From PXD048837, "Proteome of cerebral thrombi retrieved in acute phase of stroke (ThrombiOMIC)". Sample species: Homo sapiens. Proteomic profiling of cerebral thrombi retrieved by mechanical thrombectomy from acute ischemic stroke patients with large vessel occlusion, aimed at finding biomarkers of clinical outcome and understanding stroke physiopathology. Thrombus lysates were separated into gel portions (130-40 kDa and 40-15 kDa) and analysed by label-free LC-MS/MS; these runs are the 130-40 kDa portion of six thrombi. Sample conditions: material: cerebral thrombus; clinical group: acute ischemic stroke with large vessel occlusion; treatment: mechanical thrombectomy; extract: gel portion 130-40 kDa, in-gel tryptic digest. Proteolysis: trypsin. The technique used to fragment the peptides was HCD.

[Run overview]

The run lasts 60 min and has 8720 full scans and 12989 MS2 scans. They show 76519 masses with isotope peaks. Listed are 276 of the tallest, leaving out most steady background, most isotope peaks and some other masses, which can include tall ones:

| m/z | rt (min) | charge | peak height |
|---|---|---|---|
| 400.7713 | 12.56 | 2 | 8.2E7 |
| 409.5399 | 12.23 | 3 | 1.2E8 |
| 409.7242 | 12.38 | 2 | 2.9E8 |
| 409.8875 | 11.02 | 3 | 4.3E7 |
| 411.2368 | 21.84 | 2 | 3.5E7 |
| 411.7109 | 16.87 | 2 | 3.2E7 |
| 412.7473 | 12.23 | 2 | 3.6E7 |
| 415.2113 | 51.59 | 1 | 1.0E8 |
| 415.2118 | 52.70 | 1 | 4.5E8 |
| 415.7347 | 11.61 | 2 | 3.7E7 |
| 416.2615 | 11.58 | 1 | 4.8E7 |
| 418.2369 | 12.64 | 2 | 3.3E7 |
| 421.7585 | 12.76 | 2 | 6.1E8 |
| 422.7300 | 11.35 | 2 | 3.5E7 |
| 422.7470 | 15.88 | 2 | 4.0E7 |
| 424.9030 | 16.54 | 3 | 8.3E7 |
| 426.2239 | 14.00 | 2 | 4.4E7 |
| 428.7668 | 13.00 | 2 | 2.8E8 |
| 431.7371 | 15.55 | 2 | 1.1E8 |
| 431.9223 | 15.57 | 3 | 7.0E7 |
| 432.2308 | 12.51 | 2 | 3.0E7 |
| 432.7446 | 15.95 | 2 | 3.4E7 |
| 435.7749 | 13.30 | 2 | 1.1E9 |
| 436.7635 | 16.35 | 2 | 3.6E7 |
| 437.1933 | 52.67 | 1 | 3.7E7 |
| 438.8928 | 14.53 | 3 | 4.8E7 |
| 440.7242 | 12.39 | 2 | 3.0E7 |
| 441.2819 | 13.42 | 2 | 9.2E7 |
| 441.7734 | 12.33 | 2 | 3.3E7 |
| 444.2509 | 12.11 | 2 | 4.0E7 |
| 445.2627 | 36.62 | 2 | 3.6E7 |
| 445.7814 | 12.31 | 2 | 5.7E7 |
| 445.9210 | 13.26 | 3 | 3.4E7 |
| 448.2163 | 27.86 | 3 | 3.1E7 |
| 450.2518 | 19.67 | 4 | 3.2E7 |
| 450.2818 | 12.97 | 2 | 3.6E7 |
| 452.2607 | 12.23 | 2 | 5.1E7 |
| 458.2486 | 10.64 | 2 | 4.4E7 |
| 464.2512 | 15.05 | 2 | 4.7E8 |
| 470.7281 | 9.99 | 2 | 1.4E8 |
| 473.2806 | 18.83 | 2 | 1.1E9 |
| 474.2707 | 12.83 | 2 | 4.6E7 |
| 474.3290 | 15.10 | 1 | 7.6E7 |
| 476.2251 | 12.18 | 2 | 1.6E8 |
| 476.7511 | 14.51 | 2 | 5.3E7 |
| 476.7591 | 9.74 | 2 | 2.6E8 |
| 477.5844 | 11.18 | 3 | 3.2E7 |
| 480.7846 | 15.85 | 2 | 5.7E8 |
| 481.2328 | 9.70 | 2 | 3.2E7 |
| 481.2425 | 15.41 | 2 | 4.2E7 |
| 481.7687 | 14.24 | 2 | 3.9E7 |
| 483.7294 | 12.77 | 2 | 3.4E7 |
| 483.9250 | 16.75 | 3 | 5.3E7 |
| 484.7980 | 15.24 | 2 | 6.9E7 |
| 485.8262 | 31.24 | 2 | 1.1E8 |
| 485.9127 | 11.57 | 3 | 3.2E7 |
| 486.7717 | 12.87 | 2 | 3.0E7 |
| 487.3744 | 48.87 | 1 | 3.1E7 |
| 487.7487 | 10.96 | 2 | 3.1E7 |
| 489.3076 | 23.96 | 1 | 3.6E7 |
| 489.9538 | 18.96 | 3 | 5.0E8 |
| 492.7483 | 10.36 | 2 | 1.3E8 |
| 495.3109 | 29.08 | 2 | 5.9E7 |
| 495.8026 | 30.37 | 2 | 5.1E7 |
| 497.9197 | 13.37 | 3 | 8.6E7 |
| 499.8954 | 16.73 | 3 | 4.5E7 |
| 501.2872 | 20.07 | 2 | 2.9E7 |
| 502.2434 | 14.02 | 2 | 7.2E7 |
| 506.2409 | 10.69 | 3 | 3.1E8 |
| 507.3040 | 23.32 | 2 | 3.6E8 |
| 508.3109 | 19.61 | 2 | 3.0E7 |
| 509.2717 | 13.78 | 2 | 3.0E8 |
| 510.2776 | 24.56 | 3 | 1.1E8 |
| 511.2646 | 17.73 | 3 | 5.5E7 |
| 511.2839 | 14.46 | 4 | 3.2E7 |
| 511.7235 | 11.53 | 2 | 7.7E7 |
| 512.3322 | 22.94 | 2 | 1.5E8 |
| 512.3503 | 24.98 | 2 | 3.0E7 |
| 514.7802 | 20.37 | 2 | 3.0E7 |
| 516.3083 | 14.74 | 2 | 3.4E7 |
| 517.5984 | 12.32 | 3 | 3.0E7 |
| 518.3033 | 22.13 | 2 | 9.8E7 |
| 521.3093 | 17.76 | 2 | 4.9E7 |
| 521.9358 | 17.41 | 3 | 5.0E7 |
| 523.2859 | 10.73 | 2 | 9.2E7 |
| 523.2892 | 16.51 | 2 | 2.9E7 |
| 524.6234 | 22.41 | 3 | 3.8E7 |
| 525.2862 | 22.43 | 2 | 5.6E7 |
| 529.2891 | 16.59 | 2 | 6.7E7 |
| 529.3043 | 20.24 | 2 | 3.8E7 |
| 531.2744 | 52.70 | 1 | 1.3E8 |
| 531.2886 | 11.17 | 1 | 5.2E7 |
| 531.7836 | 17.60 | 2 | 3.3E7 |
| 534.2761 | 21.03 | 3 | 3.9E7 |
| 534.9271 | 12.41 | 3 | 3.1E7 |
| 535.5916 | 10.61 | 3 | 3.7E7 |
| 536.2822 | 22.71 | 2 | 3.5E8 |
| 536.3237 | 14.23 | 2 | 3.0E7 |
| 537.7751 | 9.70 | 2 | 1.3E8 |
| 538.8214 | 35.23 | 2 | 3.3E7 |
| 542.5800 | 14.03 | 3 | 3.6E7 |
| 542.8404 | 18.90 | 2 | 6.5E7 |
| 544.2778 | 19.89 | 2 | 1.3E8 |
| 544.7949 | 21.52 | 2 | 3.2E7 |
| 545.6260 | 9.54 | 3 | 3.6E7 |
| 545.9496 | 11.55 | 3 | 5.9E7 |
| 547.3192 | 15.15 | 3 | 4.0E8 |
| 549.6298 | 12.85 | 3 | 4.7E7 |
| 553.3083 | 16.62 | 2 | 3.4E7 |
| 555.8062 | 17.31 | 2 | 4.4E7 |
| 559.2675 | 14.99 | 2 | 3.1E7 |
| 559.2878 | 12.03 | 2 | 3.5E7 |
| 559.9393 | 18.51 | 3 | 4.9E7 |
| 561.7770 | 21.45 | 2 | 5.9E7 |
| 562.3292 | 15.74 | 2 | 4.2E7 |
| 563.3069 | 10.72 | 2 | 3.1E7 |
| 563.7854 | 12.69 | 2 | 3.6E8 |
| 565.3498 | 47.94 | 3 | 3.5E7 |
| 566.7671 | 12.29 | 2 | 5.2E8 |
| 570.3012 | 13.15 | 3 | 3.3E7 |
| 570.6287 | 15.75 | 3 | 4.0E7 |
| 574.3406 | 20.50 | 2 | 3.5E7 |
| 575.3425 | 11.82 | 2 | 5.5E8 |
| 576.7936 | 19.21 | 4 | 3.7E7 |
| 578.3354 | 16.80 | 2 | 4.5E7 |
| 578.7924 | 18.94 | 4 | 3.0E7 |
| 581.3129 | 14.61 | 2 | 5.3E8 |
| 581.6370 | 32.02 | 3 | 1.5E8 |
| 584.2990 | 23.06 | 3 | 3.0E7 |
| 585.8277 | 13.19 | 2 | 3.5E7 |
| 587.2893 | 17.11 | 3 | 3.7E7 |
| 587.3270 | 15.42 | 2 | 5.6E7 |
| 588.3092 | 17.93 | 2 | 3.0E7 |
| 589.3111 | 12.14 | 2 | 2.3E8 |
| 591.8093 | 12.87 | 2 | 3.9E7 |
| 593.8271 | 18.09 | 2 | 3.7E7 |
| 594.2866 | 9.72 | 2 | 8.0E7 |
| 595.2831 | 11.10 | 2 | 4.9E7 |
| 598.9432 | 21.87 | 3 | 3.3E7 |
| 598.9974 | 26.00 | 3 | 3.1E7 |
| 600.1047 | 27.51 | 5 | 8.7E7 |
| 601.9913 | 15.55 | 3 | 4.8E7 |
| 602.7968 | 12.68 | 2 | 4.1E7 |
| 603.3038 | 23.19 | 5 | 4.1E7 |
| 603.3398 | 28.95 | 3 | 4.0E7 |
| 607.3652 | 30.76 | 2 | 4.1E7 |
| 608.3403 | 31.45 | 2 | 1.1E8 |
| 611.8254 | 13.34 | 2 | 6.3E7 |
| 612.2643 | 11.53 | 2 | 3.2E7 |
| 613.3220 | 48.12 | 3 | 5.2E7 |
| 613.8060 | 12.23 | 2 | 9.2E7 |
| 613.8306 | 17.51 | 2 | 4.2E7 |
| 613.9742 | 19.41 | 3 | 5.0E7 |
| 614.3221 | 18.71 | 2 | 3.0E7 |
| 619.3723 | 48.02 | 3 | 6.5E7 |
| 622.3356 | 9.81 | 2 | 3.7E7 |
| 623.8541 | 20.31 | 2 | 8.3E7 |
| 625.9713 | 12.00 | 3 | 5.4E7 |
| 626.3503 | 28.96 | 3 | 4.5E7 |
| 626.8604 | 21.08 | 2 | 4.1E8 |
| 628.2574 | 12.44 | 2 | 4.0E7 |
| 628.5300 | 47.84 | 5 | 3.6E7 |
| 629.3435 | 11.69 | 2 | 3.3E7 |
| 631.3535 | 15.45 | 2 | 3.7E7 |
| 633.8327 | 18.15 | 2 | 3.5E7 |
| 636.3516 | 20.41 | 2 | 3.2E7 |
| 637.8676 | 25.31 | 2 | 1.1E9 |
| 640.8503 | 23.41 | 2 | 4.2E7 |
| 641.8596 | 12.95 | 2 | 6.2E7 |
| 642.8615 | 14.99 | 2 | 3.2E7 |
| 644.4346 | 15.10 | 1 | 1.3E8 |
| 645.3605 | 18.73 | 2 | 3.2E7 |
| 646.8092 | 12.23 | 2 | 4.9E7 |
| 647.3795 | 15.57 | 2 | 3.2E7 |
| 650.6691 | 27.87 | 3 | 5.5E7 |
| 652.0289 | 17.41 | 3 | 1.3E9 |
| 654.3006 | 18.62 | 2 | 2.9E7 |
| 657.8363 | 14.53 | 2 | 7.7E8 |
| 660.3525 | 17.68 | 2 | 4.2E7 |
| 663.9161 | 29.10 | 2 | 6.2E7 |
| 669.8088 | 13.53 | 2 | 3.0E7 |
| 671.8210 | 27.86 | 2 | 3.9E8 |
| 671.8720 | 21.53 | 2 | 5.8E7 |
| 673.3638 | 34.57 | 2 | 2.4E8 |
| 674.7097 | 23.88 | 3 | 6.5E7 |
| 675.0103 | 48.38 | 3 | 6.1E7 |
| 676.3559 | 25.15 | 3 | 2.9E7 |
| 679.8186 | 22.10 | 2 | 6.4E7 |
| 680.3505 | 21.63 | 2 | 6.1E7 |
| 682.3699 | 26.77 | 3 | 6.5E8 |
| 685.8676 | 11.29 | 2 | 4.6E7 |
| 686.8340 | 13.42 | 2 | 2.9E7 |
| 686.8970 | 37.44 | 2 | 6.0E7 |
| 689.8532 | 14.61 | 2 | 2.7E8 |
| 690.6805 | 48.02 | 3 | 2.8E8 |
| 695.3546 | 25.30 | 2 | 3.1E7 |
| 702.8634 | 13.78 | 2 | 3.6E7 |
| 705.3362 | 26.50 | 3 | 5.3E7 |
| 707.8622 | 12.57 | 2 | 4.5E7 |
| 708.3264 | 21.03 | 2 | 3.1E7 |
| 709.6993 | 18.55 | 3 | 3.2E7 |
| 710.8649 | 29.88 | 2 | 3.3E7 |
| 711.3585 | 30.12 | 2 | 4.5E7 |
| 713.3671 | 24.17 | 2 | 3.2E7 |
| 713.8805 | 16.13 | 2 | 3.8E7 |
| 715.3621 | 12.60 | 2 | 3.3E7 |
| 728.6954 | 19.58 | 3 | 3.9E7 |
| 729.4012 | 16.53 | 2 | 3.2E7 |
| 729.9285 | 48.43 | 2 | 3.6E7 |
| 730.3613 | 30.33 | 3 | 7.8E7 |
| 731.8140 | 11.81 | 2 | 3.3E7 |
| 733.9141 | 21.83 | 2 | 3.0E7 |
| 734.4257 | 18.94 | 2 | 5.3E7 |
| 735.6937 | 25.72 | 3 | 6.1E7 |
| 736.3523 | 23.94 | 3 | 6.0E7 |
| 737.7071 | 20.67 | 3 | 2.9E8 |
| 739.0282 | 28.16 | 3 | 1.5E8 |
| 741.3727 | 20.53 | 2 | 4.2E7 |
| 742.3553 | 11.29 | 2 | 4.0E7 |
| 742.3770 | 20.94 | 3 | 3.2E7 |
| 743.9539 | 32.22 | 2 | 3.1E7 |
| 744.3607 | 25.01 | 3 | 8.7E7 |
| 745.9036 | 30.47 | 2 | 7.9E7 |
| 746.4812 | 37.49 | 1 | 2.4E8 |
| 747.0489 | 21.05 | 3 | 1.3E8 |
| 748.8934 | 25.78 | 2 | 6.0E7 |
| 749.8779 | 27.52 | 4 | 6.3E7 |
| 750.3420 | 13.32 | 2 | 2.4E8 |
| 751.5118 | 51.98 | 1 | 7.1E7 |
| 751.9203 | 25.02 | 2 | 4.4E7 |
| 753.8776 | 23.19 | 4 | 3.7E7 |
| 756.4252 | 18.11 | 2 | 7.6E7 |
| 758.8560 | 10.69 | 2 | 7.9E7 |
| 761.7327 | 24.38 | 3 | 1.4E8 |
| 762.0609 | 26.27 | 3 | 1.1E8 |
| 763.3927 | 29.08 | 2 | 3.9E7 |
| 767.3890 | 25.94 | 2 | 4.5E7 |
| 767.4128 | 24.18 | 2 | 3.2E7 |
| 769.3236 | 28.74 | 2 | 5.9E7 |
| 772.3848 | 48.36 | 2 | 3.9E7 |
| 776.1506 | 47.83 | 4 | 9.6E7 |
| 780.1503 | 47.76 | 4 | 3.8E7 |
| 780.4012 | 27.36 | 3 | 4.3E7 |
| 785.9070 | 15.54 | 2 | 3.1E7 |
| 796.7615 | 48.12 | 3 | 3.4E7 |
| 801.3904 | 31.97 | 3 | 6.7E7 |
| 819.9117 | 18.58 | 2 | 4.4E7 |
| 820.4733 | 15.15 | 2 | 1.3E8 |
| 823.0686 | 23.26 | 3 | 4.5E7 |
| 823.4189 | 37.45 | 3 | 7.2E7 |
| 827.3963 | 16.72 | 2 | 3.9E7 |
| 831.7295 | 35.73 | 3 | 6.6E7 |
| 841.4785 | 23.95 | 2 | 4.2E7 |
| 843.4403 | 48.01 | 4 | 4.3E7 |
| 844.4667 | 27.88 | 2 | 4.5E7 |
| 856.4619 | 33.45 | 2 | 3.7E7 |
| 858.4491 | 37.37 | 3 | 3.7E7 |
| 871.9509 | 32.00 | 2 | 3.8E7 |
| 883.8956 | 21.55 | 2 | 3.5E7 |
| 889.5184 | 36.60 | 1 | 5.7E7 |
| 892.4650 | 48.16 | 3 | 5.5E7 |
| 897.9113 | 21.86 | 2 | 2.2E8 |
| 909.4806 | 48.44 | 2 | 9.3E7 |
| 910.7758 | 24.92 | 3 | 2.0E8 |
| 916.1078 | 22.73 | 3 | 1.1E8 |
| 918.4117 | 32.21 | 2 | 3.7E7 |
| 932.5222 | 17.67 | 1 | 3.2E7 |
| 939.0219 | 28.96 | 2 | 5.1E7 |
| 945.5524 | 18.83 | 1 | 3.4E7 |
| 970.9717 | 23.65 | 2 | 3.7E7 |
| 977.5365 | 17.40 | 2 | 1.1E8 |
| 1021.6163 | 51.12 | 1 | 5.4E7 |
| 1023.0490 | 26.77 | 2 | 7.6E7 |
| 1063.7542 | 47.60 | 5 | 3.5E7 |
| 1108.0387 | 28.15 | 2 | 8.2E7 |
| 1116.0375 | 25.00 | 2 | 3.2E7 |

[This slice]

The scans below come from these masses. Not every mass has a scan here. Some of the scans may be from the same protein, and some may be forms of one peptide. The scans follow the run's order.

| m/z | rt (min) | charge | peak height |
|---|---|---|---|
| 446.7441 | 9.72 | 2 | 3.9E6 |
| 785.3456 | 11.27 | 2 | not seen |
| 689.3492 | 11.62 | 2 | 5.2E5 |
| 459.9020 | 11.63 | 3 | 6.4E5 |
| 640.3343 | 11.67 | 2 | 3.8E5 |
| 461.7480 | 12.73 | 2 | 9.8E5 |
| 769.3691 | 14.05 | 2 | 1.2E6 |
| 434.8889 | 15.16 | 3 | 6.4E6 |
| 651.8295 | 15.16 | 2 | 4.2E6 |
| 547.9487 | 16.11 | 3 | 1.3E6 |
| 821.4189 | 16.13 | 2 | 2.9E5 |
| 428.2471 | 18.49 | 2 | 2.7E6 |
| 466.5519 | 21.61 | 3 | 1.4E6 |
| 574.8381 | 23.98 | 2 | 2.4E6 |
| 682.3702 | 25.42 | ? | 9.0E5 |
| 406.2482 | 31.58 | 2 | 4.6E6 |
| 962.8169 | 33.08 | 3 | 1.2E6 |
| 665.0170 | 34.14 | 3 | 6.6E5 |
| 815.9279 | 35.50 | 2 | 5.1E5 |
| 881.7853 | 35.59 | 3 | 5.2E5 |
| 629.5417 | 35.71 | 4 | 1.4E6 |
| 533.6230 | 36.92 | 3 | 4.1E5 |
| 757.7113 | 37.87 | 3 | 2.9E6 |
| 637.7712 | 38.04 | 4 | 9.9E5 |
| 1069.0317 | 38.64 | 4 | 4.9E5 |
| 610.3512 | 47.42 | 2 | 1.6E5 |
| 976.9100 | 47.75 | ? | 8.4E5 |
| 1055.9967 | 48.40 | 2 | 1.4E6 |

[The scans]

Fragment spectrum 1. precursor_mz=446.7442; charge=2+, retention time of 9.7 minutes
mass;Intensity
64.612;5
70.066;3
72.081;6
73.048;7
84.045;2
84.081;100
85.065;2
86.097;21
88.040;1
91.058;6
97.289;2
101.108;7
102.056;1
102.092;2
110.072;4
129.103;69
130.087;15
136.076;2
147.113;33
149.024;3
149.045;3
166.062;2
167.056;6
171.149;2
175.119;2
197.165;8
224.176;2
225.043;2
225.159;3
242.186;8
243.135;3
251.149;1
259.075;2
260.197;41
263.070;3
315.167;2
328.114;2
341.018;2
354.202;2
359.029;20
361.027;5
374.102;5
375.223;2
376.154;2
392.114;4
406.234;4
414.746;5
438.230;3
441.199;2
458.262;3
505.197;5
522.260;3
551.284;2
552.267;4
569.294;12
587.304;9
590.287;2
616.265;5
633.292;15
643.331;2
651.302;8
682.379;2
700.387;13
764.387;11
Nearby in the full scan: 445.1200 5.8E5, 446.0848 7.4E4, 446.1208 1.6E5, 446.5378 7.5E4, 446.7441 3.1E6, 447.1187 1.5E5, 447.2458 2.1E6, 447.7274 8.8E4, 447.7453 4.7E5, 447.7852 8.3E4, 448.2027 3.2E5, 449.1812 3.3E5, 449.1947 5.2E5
Candidate sequences:
- KLEM[Oxidation]DLK | 99%
Fragment matches: immonium E-H2O (84.045) | immonium K-NH3 (84.081) | immonium L/I (86.097) | immonium D (88.040) | a1 (101.108) | immonium E (102.056) | y1-H2O (129.103) | y1-NH3 (130.087) | y1 (147.113) | b2-H2O (224.176) | b2-NH3 (225.159) | b2 (242.186) | y2 (260.197) | b3-NH3 (354.202) | int(EM[Oxidation]D-H2O) (374.102) | y3 (375.223) | int(M[Oxidation]DL) (376.154) | int(EM[Oxidation]D) (392.114) | precursor-CH4SO^2 (414.746) | precursor-NH3^2 (438.230) | y4-CH4SO (458.262) | int(LEM[Oxidation]D) (505.197) | y4 (522.260) | b5-CH4SO (569.294) | y5-CH4SO (587.304) | b5-NH3 (616.265) | b5 (633.292) | y5 (651.302) | b6-CH4SO (682.379) | y6-CH4SO (700.387) | y6 (764.387)

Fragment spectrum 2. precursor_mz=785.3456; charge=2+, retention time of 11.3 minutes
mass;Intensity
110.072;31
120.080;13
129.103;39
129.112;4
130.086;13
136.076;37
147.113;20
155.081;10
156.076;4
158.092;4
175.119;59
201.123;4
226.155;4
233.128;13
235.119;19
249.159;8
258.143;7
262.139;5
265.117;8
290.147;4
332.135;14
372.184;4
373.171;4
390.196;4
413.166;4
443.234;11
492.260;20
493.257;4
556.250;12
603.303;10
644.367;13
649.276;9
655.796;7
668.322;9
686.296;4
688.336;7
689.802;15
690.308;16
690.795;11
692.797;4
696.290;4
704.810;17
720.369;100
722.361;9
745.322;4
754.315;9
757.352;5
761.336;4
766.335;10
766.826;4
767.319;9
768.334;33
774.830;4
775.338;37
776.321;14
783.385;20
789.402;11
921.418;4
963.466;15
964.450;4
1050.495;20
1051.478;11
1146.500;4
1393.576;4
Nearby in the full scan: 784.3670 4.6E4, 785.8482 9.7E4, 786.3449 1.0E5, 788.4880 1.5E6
Candidate sequences:
- DSGPYSC[Propionamide]SVNVQDK | 99%
Fragment matches: y1-H2O (129.103) | y1-NH3 (130.086) | immonium Y (136.076) | y1 (147.113) | y2 (262.139) | y3-H2O (372.184) | y3-NH3 (373.171) | y3 (390.196) | y5 (603.303) | y11^2 (655.796) | y7 (789.402) | y8 (963.466) | y9 (1050.495)

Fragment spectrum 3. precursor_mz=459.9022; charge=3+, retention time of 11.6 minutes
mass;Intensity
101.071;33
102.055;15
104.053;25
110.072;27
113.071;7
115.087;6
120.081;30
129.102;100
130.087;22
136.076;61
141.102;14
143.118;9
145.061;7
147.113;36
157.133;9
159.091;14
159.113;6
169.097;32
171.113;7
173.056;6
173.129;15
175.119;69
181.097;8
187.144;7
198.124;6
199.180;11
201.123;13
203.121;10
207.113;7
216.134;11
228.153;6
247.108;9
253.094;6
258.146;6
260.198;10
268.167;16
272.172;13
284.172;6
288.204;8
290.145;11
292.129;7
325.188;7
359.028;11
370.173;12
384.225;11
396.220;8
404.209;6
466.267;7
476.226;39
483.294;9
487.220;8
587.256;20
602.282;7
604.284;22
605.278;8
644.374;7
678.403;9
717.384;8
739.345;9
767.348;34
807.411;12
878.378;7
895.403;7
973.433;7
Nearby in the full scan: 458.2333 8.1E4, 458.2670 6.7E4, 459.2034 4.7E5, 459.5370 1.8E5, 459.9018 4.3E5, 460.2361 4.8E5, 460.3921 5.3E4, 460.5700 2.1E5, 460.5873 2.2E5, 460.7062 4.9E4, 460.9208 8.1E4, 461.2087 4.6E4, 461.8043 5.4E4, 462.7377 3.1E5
Candidate sequences:
- SKPAVQYQWDR | 98%
Fragment matches: immonium Q (101.071) | immonium Y (136.076) | immonium W (159.091) | y1 (175.119) | b2-H2O (198.124) | b2 (216.134) | int(PAV) (268.167) | y2 (290.145) | b4 (384.225) | b5-NH3 (466.267) | y3 (476.226) | b5 (483.294) | y4-NH3 (587.256) | y4 (604.284) | y5 (767.348) | y6-NH3 (878.378) | y6 (895.403)

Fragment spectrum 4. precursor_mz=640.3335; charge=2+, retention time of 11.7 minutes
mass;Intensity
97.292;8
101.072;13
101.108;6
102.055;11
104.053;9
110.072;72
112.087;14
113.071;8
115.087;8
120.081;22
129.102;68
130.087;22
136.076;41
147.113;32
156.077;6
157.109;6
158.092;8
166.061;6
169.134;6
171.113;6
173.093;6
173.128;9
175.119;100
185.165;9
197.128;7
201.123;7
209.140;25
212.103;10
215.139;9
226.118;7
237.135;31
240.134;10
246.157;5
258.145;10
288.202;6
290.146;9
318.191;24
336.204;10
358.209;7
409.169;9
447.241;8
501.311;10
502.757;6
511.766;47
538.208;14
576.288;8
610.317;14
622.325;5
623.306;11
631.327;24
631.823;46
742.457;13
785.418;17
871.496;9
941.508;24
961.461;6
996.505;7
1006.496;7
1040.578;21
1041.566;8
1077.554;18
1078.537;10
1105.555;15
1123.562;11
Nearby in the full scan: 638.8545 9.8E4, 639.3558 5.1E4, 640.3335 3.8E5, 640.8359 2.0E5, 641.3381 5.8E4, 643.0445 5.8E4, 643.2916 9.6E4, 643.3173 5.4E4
Candidate sequences:
- KEEELQAALAR and a sodium ion in place of a proton (+21.982 Da), position not fixed by the fragments | 90%
Fragment matches: immonium Q (101.072) | a1 (101.108) | immonium E (102.055) | immonium R-NH3 (112.087) | y1-H2O (157.109) | y1-NH3 (158.092) | y1 (175.119) | b2-H2O (240.134) | y2 (246.157) | b2 (258.145) | b3 (409.169) | y5 (501.311) | y9-H2O^2 (502.757) | y9^2 (511.766) | b4 (538.208) | y10^2 (576.288) | precursor-H2O^2 (631.327) | precursor-NH3^2 (631.823) | y7 (742.457) | y8 (871.496) | a10 (1077.554) | b10 (1105.555)

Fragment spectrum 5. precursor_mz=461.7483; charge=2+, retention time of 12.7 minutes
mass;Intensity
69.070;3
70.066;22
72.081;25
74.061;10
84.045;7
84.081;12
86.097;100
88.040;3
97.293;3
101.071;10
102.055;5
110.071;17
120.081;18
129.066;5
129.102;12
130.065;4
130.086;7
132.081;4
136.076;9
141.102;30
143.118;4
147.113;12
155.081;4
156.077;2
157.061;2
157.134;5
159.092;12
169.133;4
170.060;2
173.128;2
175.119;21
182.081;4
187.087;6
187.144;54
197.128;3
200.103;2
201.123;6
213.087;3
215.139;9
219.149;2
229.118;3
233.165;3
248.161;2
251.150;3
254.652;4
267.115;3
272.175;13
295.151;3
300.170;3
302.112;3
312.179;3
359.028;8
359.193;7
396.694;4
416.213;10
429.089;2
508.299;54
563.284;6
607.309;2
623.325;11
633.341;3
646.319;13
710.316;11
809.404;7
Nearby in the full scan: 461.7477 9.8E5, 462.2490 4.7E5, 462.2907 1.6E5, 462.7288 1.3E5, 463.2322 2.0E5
Candidate sequences:
- IWDPVHR | 98%
Fragment matches: immonium P (70.066) | immonium V (72.081) | immonium L/I (86.097) | immonium D (88.040) | immonium H (110.071) | immonium W (159.092) | int(PV-CO) (169.133) | y1 (175.119) | int(PV) (197.128) | int(DP) (213.087) | y4^2 (254.652) | a2 (272.175) | y2-NH3 (295.151) | b2 (300.170) | int(WD) (302.112) | y2 (312.179) | y6-NH3^2 (396.694) | y4 (508.299) | y5 (623.325) | y6 (809.404)

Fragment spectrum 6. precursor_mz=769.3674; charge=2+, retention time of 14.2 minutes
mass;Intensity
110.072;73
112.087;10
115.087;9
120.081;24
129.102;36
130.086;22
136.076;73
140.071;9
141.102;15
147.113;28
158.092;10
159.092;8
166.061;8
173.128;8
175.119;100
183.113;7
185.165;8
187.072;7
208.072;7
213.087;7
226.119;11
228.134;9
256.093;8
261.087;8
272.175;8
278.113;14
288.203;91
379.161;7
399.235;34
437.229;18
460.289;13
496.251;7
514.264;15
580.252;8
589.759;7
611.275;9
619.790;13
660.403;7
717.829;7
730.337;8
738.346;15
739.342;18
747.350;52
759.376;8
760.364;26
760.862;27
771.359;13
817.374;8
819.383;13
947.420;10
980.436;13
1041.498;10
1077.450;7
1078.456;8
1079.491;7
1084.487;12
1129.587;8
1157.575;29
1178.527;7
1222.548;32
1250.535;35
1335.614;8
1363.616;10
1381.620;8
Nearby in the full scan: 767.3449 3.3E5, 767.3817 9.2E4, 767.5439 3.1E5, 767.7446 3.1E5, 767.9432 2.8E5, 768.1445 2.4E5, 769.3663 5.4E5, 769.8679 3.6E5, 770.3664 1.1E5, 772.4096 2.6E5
Candidate sequences:
- RENPGM[Oxidation]FSWEIR | 90%
Fragment matches: immonium R-NH3 (112.087) | immonium F (120.081) | y1-NH3 (158.092) | immonium W (159.092) | y1 (175.119) | y2 (288.203) | y3-H2O (399.235) | precursor-H2O^2 (760.364) | precursor-NH3^2 (760.862) | y8 (1041.498) | b10 (1250.535) | a11 (1335.614) | b11 (1363.616) | y11 (1381.620)

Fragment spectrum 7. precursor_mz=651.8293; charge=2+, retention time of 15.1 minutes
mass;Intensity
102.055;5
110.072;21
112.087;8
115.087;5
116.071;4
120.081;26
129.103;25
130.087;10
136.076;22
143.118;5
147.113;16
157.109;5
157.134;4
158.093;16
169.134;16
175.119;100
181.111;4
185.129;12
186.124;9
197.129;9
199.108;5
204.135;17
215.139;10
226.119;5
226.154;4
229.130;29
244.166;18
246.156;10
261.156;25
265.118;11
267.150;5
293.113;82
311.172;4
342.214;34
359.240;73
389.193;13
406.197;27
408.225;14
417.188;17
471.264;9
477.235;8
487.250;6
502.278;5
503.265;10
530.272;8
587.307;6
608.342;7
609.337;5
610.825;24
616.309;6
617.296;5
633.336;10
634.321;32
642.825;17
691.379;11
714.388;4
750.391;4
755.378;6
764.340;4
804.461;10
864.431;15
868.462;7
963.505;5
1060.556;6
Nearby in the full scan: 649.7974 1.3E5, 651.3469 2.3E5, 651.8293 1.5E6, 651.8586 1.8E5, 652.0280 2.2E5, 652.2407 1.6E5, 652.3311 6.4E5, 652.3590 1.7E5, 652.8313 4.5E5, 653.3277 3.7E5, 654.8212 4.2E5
Candidate sequences:
- EPAHLM[Oxidation]SLFGGK | 99%
Fragment matches: a1 (102.055) | immonium H (110.072) | immonium F (120.081) | y1-H2O (129.103) | y1-NH3 (130.087) | y1 (147.113) | y2-H2O (186.124) | a2 (199.108) | y2 (204.135) | y3 (261.156) | y4 (408.225) | b4-H2O (417.188) | y9-CH4SO^2 (471.264) | y9^2 (503.265) | b5-H2O (530.272) | y11^2 (587.307) | y6 (608.342) | precursor-H2O^2 (642.825) | y7-CH4SO (691.379) | y7 (755.378) | b7-H2O (764.340) | y8-CH4SO (804.461) | y8 (868.462)

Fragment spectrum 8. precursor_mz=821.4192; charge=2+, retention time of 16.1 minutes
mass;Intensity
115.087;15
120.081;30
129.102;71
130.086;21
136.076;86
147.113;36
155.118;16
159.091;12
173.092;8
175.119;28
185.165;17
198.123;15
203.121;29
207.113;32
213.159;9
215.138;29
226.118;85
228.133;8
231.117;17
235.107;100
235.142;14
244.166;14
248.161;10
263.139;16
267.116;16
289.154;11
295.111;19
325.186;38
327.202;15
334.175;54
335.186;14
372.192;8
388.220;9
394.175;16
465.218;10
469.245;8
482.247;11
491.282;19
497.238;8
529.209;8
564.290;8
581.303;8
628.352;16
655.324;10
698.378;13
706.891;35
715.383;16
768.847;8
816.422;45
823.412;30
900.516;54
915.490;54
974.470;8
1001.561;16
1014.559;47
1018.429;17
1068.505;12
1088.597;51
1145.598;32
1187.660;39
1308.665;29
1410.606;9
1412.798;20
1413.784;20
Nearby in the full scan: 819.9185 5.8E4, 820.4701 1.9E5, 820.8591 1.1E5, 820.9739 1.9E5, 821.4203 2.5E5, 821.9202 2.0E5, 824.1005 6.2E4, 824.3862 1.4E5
Candidate sequences:
- YAVYMVVTSHGVSTK | 99%
Fragment matches: y1-H2O (129.102) | y1-NH3 (130.086) | immonium Y (136.076) | y1 (147.113) | a2 (207.113) | b2 (235.107) | y2 (248.161) | b3 (334.175) | int(AVYM) (465.218) | a4 (469.245) | y5 (491.282) | b4 (497.238) | y8 (816.422) | y9 (915.490) | y10 (1014.559) | y11 (1145.598) | y12 (1308.665)
Probable co-eluting peptide: KVPQVSTPTLVEVSR, 2+, precursor 820.48. Ions: y1 (175.119) | y8 (900.516) | y9 (1001.561) | y10 (1088.597) | y11 (1187.660)

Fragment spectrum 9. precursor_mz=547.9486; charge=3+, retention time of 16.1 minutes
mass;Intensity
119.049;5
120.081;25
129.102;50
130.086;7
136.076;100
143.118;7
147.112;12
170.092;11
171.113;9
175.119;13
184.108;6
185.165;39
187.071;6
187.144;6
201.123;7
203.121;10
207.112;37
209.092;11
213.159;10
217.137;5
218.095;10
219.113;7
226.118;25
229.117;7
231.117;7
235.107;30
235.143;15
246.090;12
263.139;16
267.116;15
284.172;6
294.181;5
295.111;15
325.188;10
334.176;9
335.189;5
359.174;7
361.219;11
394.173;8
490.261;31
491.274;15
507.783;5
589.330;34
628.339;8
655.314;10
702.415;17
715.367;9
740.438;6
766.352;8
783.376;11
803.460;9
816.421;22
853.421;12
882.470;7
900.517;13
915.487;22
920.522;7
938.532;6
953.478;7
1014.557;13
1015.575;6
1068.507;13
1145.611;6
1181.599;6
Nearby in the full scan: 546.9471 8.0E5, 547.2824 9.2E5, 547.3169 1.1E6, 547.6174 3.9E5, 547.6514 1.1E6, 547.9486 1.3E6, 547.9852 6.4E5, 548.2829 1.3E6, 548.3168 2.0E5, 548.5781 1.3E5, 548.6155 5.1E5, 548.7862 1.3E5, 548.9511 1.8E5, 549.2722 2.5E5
The same neutral mass as scan 8, at another charge and at about the same time. The peaks in common include that scan's b2, b3, y1, y5, y8, y9, y10 and y11.
Candidate sequences:
- YAVYMVVTSHGVSTK | 99%
Fragment matches: y1-H2O (129.102) | y1-NH3 (130.086) | immonium Y (136.076) | y1 (147.112) | a2 (207.112) | b2 (235.107) | b3 (334.176) | y3 (335.189) | y5 (491.274) | y10^2 (507.783) | y6 (628.339) | y7 (715.367) | y8 (816.421) | y9 (915.487) | y10 (1014.557) | y11 (1145.611)
Probable co-eluting peptide: KVPQVSTPTLVEVSR, 3+, precursor 547.32. Ions: y1 (175.119) | y3 (361.219) | y4 (490.261) | y5 (589.330) | y6 (702.415) | y7 (803.460) | y8 (900.517) | b9 (938.532)

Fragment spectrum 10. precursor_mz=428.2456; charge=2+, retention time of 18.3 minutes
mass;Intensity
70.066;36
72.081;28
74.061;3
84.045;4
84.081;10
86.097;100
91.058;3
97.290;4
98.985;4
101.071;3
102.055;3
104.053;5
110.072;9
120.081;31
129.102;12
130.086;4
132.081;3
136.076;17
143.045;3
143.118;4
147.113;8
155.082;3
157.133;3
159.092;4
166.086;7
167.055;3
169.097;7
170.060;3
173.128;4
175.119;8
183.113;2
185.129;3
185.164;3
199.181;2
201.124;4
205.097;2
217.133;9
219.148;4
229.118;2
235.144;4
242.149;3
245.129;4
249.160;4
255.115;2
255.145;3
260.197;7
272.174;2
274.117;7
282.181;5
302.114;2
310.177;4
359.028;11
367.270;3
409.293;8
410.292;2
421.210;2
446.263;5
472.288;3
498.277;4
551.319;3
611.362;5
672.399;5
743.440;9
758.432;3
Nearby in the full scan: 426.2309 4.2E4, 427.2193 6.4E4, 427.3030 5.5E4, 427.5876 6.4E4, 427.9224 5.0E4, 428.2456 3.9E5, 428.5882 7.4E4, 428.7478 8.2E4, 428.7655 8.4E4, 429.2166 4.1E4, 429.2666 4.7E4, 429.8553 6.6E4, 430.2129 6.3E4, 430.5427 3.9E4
Candidate sequences:
- PFIVSHR | 30%
Fragment matches: immonium P (70.066) | immonium V (72.081) | immonium L/I (86.097) | immonium H (110.072) | immonium F (120.081) | y1 (175.119) | a2 (217.133) | b2 (245.129) | y4 (498.277) | y5 (611.362) | y6 (758.432)

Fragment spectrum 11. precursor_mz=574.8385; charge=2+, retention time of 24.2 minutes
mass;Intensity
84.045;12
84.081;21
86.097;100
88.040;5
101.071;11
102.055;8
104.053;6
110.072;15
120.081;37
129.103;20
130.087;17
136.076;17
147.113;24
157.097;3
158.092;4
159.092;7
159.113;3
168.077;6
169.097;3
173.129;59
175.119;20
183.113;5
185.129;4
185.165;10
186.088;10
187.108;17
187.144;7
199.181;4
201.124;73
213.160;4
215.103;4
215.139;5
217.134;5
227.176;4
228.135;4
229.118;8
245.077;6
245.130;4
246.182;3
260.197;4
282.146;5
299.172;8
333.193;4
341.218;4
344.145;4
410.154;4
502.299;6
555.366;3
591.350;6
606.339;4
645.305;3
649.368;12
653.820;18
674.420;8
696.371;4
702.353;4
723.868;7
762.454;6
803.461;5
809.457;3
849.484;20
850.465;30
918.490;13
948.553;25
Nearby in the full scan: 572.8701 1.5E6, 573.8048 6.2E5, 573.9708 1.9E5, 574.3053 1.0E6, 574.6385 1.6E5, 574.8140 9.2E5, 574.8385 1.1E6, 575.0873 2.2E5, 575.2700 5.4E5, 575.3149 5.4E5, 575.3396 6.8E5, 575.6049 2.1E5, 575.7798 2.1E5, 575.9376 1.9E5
Candidate sequences:
- TVVSLFVVER | 99%
Fragment matches: immonium E-H2O (84.045) | immonium L/I (86.097) | immonium E (102.055) | immonium F (120.081) | y1-NH3 (158.092) | int(VS-CO) (159.113) | int(VS-H2O) (169.097) | a2 (173.129) | y1 (175.119) | b2-H2O (183.113) | int(VS) (187.108) | b2 (201.124) | int(VE) (229.118) | y4 (502.299) | y5 (649.368) | y6 (762.454) | y7 (849.484) | y8 (948.553)

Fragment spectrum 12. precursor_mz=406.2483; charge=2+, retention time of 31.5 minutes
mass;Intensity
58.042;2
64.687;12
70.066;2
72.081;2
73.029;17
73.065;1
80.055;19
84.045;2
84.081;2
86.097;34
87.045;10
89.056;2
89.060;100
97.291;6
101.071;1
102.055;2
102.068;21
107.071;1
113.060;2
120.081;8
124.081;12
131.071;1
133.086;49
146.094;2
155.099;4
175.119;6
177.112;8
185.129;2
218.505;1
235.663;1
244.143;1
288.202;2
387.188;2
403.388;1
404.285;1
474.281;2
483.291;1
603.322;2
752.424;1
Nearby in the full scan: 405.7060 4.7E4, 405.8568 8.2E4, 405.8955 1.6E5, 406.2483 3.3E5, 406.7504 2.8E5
Candidate sequences: no confident match

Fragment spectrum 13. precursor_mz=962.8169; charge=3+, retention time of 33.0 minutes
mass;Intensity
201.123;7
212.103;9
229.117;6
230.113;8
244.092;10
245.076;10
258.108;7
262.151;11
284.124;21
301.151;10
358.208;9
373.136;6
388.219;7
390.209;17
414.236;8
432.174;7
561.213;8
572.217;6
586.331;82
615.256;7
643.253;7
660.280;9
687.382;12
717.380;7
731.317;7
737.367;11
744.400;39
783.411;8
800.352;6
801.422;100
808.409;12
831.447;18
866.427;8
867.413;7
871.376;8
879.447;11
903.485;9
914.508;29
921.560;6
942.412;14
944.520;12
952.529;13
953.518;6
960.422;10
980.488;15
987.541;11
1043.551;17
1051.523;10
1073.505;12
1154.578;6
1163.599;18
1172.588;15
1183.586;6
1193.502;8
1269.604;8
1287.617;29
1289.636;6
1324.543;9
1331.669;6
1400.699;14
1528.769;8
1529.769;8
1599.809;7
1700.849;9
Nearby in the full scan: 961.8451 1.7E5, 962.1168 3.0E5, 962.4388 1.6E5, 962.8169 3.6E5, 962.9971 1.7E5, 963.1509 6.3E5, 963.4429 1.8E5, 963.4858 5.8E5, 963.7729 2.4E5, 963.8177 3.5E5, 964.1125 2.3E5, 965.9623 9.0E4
Candidate sequences:
- STQDEVAASAILTAQLDEELGGTPVQSR | 99%
Fragment matches: int(EV-CO) (201.123) | int(TQ-H2O) (212.103) | int(EV) (229.117) | int(TQ) (230.113) | int(QD) (244.092) | int(DE) (245.076) | y2 (262.151) | int(TAQ) (301.151) | int(QDE) (373.136) | y3 (390.209) | int(LTAQ) (414.236) | b4 (432.174) | b5 (561.213) | y5 (586.331) | b6-NH3 (643.253) | b6 (660.280) | y6 (687.382) | b7 (731.317) | y7 (744.400) | y8-H2O (783.411) | y8 (801.422) | b9-H2O (871.376) | y9 (914.508) | b10-H2O (942.412) | b10 (960.422) | y10 (1043.551) | b11 (1073.505) | y11-H2O (1154.578) | y23^2 (1163.599) | y11 (1172.588) | y12-H2O (1269.604) | y12 (1287.617) | y13 (1400.699) | y14 (1528.769) | y14 13C (1529.769) | b16 (1599.809) | y16 (1700.849)

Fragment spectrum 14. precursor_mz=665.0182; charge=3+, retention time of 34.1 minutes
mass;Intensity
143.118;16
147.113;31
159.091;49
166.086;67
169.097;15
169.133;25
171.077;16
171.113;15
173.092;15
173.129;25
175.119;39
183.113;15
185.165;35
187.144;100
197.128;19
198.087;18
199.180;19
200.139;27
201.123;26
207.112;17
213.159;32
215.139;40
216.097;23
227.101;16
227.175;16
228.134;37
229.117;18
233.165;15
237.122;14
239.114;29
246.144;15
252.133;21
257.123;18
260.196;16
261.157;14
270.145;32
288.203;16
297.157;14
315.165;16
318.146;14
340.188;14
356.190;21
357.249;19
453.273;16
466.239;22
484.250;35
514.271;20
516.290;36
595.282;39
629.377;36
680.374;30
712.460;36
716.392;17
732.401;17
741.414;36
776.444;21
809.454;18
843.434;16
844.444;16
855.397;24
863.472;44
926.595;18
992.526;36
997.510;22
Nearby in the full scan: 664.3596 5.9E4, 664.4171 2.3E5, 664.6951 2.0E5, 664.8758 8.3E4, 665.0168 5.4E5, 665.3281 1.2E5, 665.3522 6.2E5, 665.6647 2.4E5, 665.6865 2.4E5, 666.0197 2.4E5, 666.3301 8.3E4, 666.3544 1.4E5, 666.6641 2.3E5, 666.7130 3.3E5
Candidate sequences:
- AGVQQPVYATIGSGIVNTAF | 90%
Fragment matches: y1 (166.086) | a3 (200.139) | b3 (228.134) | y2 (237.122) | b4 (356.190) | b5-H2O (466.239) | b5 (484.250) | b7 (680.374) | b8 (843.434) | b8 13C (844.444) | b10-H2O (997.510)

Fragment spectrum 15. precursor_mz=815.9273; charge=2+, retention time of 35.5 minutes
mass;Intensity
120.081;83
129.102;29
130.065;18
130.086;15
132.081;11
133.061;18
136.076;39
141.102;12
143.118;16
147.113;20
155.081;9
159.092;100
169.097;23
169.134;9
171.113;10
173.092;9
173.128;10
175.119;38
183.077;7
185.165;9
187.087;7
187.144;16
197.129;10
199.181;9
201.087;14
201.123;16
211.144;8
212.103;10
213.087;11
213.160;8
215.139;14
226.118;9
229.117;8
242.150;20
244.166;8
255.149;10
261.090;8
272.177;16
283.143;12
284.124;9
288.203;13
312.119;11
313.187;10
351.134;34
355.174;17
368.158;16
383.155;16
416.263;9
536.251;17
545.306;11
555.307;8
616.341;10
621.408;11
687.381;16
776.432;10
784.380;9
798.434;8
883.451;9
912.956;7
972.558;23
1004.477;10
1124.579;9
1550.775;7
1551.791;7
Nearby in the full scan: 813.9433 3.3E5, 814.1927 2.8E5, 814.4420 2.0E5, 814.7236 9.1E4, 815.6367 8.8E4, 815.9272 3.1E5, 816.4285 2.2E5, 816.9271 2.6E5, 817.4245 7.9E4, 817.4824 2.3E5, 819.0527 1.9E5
Candidate sequences:
- LQAVEGGEVVLPAWY | 85%
Fragment matches: immonium Y (136.076) | immonium W (159.092) | b2 (242.150) | b3 (313.187) | int(PAW) (355.174) | y2 (368.158) | y4 (536.251) | b8 (784.380) | b9 (883.451)

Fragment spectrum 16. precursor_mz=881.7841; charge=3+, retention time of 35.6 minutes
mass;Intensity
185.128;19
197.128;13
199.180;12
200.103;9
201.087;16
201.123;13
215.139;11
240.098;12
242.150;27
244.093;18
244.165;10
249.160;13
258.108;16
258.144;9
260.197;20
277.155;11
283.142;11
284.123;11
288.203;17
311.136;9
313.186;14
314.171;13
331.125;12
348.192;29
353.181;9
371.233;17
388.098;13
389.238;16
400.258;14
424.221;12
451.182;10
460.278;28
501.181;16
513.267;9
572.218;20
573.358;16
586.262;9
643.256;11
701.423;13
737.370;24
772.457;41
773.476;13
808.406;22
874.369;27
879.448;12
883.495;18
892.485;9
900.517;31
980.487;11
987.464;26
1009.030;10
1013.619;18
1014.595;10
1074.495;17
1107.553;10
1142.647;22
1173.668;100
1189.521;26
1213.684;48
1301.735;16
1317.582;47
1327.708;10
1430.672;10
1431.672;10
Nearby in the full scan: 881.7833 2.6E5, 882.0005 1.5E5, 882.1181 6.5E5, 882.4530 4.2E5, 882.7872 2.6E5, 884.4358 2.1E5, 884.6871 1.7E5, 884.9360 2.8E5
Candidate sequences:
- KLEGDS[Formyl]TDLSDQIAELQAQIAELK | 55%
- KLEGDST[Formyl]DLSDQIAELQAQIAELK | 20%
- [Formyl]-KLEGDSTDLSDQIAELQAQIAELK | 10%
Fragment matches (first sequence): y2 (260.197) | int(QIA) (313.186) | int(IAE) (314.171) | int(SDQ) (331.125) | b3 (371.233) | y3 (389.238) | y4 (460.278) | y5 (573.358) | b11-H2O^2 (586.262) | y6 (701.423) | y7 (772.457) | b8 (874.369) | y8-NH3 (883.495) | y8 (900.517) | b9 (987.464) | b10 (1074.495) | y10 (1142.647) | b11 (1189.521) | y11 (1213.684) | b12 (1317.582) | b13 (1430.672) | b13 13C (1431.672)

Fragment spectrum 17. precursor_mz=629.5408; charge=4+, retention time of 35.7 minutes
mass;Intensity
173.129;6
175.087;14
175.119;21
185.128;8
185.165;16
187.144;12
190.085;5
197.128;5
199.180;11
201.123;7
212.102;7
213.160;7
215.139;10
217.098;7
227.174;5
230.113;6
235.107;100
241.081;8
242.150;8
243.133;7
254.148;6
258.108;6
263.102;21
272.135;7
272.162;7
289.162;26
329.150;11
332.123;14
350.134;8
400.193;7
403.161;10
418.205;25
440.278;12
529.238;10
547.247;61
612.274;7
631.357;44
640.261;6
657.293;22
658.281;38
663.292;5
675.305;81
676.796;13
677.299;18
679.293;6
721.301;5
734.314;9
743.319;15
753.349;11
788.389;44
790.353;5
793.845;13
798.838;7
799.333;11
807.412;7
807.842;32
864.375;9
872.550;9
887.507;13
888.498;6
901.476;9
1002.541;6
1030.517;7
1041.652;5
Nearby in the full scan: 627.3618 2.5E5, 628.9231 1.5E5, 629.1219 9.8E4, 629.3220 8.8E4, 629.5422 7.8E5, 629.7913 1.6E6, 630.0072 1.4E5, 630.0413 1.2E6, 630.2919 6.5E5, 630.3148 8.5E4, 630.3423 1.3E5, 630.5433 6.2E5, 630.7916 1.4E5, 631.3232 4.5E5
Candidate sequences:
- DFSALESQLQDTQELLQEENR with a sodium ion in place of a proton (+21.982 Da); the site is not settled | 90%
Fragment matches: y1 (175.119) | int(AL) (185.128) | int(LL-CO) (199.180) | int(TQ-H2O) (212.102) | int(LE-CO) (215.139) | int(LL) (227.174) | int(TQ) (230.113) | a2 (235.107) | int(QL) (242.150) | int(LE) (243.133) | int(SAL-H2O) (254.148) | int(QE) (258.108) | b2 (263.102) | y2-NH3 (272.135) | int(SAL) (272.162) | y2 (289.162) | y5-H2O^2 (329.150) | b3-H2O (332.123) | b3 (350.134) | y3-H2O (400.193) | b4-H2O (403.161) | y3 (418.205) | y4-H2O (529.238) | y4 (547.247) | y5-H2O (657.293) | y5-NH3 (658.281) | b6 (663.292) | y5 (675.305) | y6 (788.389) | y7 (901.476) | y8 (1030.517)

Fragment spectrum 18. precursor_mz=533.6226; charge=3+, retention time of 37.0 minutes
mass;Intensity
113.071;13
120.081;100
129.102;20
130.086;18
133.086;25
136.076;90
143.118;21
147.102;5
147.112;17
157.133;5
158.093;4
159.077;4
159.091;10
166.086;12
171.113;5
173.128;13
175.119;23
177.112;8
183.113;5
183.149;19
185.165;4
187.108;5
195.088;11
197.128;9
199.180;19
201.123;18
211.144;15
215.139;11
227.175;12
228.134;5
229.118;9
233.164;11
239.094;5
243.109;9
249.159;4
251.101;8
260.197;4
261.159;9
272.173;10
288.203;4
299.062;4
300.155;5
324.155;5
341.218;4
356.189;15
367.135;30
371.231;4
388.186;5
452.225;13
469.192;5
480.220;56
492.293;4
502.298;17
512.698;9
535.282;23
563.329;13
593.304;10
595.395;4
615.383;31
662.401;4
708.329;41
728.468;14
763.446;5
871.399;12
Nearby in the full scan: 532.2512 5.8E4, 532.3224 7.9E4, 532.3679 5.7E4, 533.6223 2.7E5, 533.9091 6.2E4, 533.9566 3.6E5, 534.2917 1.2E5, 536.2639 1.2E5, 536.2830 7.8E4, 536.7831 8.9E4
Candidate sequences:
- HGGDIIDYLLNQLK | 99%
Fragment matches: y1-H2O (129.102) | y1-NH3 (130.086) | immonium Y (136.076) | y1 (147.112) | b2 (195.088) | y2 (260.197) | int(LLN) (341.218) | b4 (367.135) | y3-NH3 (371.231) | a5 (452.225) | b5 (480.220) | y4 (502.298) | b6 (593.304) | y5 (615.383) | b7 (708.329) | y6 (728.468) | b8 (871.399)

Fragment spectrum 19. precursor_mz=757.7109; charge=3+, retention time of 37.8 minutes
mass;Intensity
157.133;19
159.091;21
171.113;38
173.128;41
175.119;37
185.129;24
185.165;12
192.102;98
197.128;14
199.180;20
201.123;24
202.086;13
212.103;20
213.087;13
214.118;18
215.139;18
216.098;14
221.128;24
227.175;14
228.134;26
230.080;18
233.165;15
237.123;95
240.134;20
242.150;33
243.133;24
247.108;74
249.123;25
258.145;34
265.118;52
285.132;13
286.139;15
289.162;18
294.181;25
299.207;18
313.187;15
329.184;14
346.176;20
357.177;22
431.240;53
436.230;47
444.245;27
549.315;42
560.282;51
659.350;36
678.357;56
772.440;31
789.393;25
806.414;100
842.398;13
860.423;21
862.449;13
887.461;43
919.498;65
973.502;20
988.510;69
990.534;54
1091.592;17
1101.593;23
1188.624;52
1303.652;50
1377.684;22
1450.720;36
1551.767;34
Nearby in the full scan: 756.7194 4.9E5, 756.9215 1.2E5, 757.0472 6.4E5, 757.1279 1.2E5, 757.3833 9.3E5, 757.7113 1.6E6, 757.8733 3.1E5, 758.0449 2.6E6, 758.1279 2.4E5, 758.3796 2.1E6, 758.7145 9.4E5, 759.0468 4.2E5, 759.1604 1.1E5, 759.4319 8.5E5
Candidate sequences:
- YTVGGLETFDSLTDLVEHFK | 99%
Fragment matches: int(VGG) (214.118) | int(GGL) (228.134) | a2 (237.123) | b2-H2O (247.108) | b2 (265.118) | y2 (294.181) | b3-H2O (346.176) | int(GGLE) (357.177) | y3 (431.240) | y4 (560.282) | y5 (659.350) | y6 (772.440) | y7 (887.461) | y8 (988.510) | y9 (1101.593) | y10 (1188.624) | y11 (1303.652) | y12 (1450.720) | y13 (1551.767)
Probable co-eluting peptide: GLSMAATFIGNNTAIQEIFNR, 3+, precursor 756.72. Ions: b2 (171.113) | y1 (175.119) | b3 (258.145) | y2 (289.162) | y3 (436.230) | y4 (549.315) | y5 (678.357) | y6 (806.414) | y7 (919.498) | y8 (990.534)

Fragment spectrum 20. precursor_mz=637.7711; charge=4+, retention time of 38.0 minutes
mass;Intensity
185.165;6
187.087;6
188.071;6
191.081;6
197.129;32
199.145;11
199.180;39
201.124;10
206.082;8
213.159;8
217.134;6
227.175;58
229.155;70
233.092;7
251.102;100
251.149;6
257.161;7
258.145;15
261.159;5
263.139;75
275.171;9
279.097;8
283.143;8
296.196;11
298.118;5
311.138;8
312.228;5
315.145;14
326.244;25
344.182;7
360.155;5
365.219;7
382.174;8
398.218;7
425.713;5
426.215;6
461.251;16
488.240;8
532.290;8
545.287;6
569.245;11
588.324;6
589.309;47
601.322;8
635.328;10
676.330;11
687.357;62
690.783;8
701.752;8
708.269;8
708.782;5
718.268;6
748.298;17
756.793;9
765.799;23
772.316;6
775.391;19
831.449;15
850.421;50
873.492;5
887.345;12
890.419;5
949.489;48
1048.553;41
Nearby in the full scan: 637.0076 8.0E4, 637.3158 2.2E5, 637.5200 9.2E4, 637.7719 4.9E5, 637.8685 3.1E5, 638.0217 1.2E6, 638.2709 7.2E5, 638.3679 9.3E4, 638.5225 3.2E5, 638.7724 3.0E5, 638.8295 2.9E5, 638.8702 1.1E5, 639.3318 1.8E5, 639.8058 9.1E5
Candidate sequences:
- DYPVVSIEDPFDQDDWGAWQK + a calcium ion in place of two protons (+37.947 Da) (site open) | 40%
Fragment matches: a2 (251.102) | y2-H2O (257.161) | y2-NH3 (258.145) | y2 (275.171) | b2 (279.097) | int(PVV) (296.196) | int(WGA) (315.145) | int(PFD) (360.155) | y3 (461.251) | y4 (532.290) | y5 (589.309) | int(PFDQDD) (718.268) | y6 (775.391) | y7 (890.419)

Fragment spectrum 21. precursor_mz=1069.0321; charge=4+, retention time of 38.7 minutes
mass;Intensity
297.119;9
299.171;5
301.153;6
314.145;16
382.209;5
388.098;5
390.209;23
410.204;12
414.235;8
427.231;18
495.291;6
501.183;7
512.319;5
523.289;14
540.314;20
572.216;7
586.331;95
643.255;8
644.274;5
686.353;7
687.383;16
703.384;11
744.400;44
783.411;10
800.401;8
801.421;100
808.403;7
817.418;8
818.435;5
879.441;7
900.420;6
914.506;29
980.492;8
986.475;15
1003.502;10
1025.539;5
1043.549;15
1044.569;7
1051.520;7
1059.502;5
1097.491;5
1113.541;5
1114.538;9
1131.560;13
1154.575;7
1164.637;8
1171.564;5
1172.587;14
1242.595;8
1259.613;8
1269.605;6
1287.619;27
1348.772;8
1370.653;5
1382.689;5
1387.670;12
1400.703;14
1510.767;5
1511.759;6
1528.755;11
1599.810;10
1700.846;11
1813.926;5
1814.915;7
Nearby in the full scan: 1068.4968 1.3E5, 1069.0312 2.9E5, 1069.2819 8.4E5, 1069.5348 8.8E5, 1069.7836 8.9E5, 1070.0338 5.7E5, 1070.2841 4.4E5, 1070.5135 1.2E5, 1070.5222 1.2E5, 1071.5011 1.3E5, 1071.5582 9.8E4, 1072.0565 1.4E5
Against scan 13, this peptide measures about 1386.67 Da heavier. Shared peaks include scan 13's y8, y9, y10, y11, y12, y13, y14 and y16.
Candidate sequences:
- QGQIIYNWQGAQSTQDEVAASAILTAQLDEELGGTPVQSR | 99%
Fragment matches: b3-NH3 (297.119) | int(GQI) (299.171) | int(TAQ) (301.153) | b3 (314.145) | y3 (390.209) | b4-NH3 (410.204) | int(LTAQ) (414.235) | b4 (427.231) | a5 (512.319) | b5-NH3 (523.289) | b5 (540.314) | y5 (586.331) | b6-NH3 (686.353) | y6 (687.383) | b6 (703.384) | y7 (744.400) | y8-H2O (783.411) | y15^2 (800.401) | y8 (801.421) | b7 (817.418) | y9 (914.506) | b8-NH3 (986.475) | b8 (1003.502) | y10-H2O (1025.539) | y10 (1043.549) | b9-H2O (1113.541) | b9-NH3 (1114.538) | b9 (1131.560) | y11-H2O (1154.575) | b10-NH3 (1171.564) | y11 (1172.587) | b11-NH3 (1242.595) | b11 (1259.613) | y12-H2O (1269.605) | y12 (1287.619) | b12-NH3 (1370.653) | y13-H2O (1382.689) | b12 (1387.670) | y13 (1400.703) | y14-H2O (1510.767) | y14-H2O 13C (1511.759) | y14 (1528.755) | y15 (1599.810) | y16 (1700.846) | y17 (1813.926) | y17 13C (1814.915)

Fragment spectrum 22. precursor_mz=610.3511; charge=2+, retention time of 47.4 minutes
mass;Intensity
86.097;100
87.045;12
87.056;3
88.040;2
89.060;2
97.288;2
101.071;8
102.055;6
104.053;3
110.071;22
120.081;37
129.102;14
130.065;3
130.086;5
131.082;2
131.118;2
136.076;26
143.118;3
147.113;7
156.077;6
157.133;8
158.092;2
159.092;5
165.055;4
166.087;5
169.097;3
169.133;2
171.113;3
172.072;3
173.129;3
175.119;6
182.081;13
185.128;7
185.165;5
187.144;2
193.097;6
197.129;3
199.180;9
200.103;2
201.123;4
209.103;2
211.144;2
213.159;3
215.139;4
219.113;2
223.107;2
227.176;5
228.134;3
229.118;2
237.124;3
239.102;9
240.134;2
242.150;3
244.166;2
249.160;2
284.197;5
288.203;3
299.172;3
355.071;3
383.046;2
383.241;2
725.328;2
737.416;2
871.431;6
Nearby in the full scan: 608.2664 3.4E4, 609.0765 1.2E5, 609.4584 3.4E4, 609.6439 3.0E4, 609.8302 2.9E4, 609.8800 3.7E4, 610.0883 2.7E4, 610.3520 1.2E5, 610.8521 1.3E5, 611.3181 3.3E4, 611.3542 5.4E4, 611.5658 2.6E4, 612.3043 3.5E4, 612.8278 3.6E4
Candidate sequences: no peptide assigned

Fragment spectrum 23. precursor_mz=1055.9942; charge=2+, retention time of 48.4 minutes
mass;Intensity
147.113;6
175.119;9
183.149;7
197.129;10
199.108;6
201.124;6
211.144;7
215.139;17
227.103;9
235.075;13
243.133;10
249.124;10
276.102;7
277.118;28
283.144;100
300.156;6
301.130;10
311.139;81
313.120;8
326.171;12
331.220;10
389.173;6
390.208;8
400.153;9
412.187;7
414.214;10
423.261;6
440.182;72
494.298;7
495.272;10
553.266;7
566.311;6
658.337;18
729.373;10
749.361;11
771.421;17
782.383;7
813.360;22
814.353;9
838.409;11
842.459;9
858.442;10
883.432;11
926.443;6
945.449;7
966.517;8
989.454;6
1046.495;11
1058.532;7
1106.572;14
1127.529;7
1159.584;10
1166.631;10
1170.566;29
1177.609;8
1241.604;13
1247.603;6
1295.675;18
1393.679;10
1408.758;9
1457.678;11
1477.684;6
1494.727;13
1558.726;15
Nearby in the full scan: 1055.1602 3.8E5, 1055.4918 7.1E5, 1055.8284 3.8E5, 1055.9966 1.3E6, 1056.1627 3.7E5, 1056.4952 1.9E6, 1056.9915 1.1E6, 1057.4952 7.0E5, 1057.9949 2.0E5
Candidate sequences:
- YFEITSEAPFLHYLSM[Oxidation]F | 99%
Fragment matches: int(IT-H2O) (197.129) | int(LS) (201.124) | int(IT) (215.139) | int(SM[Oxidation]) (235.075) | int(EI) (243.133) | y2-CH4SO (249.124) | int(FE) (277.118) | a2 (283.144) | int(HY) (301.130) | b2 (311.139) | y2 (313.120) | y3 (400.153) | a3 (412.187) | int(LHY) (414.214) | b3 (440.182) | int(PFLH) (495.272) | b4 (553.266) | int(PFLHY) (658.337) | y6-CH4SO (749.361) | int(PFLHYL) (771.421) | y6 (813.360) | y7 (926.443) | y9-CH4SO (1106.572) | y9 (1170.566) | y10-CH4SO (1177.609) | y10 (1241.604) | y12-CH4SO (1393.679) | y12 (1457.678) | y13-CH4SO (1494.727) | y13 (1558.726)

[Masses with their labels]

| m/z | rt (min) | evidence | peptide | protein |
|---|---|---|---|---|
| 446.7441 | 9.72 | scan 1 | KLEM[Oxidation]DLK | MYH9 |
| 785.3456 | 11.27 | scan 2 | DSGPYSC[Propionamide]SVNVQDK | ESAM |
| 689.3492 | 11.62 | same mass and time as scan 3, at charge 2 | SKPAVQYQWDR | ESAM |
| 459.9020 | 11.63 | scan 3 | SKPAVQYQWDR | ESAM |
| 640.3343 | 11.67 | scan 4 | KEEELQAALAR + a sodium ion in place of a proton (+21.982 Da) (site open) | MYH9 (or a close relative) |
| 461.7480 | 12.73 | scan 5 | IWDPVHR | TPP2 |
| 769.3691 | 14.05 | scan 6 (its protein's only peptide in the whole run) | RENPGM[Oxidation]FSWEIR | PAX3 (or a close relative) (rests on one peptide) |
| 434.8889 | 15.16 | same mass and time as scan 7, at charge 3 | EPAHLM[Oxidation]SLFGGK | GSN |
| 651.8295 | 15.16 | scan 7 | EPAHLM[Oxidation]SLFGGK | GSN |
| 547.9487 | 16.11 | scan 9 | YAVYMVVTSHGVSTK | ITGAM |
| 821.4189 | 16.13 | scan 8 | YAVYMVVTSHGVSTK | ITGAM |
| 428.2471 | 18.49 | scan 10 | PFIVSHR (only a guess) | TPP2, if the peptide is right |
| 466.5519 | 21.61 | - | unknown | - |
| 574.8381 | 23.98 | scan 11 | TVVSLFVVER | SLC2A1 |
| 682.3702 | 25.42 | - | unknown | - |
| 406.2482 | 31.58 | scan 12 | unknown | - |
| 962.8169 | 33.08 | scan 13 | STQDEVAASAILTAQLDEELGGTPVQSR | GSN |
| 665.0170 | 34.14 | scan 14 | AGVQQPVYATIGSGIVNTAF | SLC2A1 |
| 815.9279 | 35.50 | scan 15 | LQAVEGGEVVLPAWY | ESAM |
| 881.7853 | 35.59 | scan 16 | KLEGDS[Formyl]TDLSDQIAELQAQIAELK (site uncertain) | MYH9 |
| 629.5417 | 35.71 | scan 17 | DFSALESQLQDTQELLQEENR plus a sodium ion in place of a proton (+21.982 Da), site not determined | MYH9 |
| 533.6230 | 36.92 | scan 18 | HGGDIIDYLLNQLK | PSMD1 |
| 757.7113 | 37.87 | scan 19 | YTVGGLETFDSLTDLVEHFK | PTPN6 |
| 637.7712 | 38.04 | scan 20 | DYPVVSIEDPFDQDDWGAWQK with a calcium ion in place of two protons (+37.947 Da) (unlocalised) (only a guess) | ENO1, if the peptide is right |
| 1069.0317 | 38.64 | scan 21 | QGQIIYNWQGAQSTQDEVAASAILTAQLDEELGGTPVQSR | GSN |
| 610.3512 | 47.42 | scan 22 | unknown | - |
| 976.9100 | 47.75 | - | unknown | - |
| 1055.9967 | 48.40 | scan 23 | YFEITSEAPFLHYLSM[Oxidation]F | CORO1A |

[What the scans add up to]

- Scans 1, 4, 16 and 17: 4 peptides of Myosin-9 (MYH9, P35579). These scans cover residues 1052-1075, 1081-1091, 1302-1322 and 1614-1620 of its 1960 residues. 1 of the peptides could also come from a close relative.
- Scans 2, 3 and 15: 3 peptides of Endothelial cell-selective adhesion molecule (ESAM, Q96AP7). These scans cover residues 40-54, 120-133 and 179-189 of its 390 residues.
- Scans 7, 13 and 21: 3 peptides of Gelsolin (GSN, P06396). These scans cover residues 486-525 and 531-542 of its 782 residues.
- Scans 11 and 14: 2 peptides of Solute carrier family 2, facilitated glucose transporter member 1 (SLC2A1, P11166). These scans cover residues 301-330 of its 492 residues.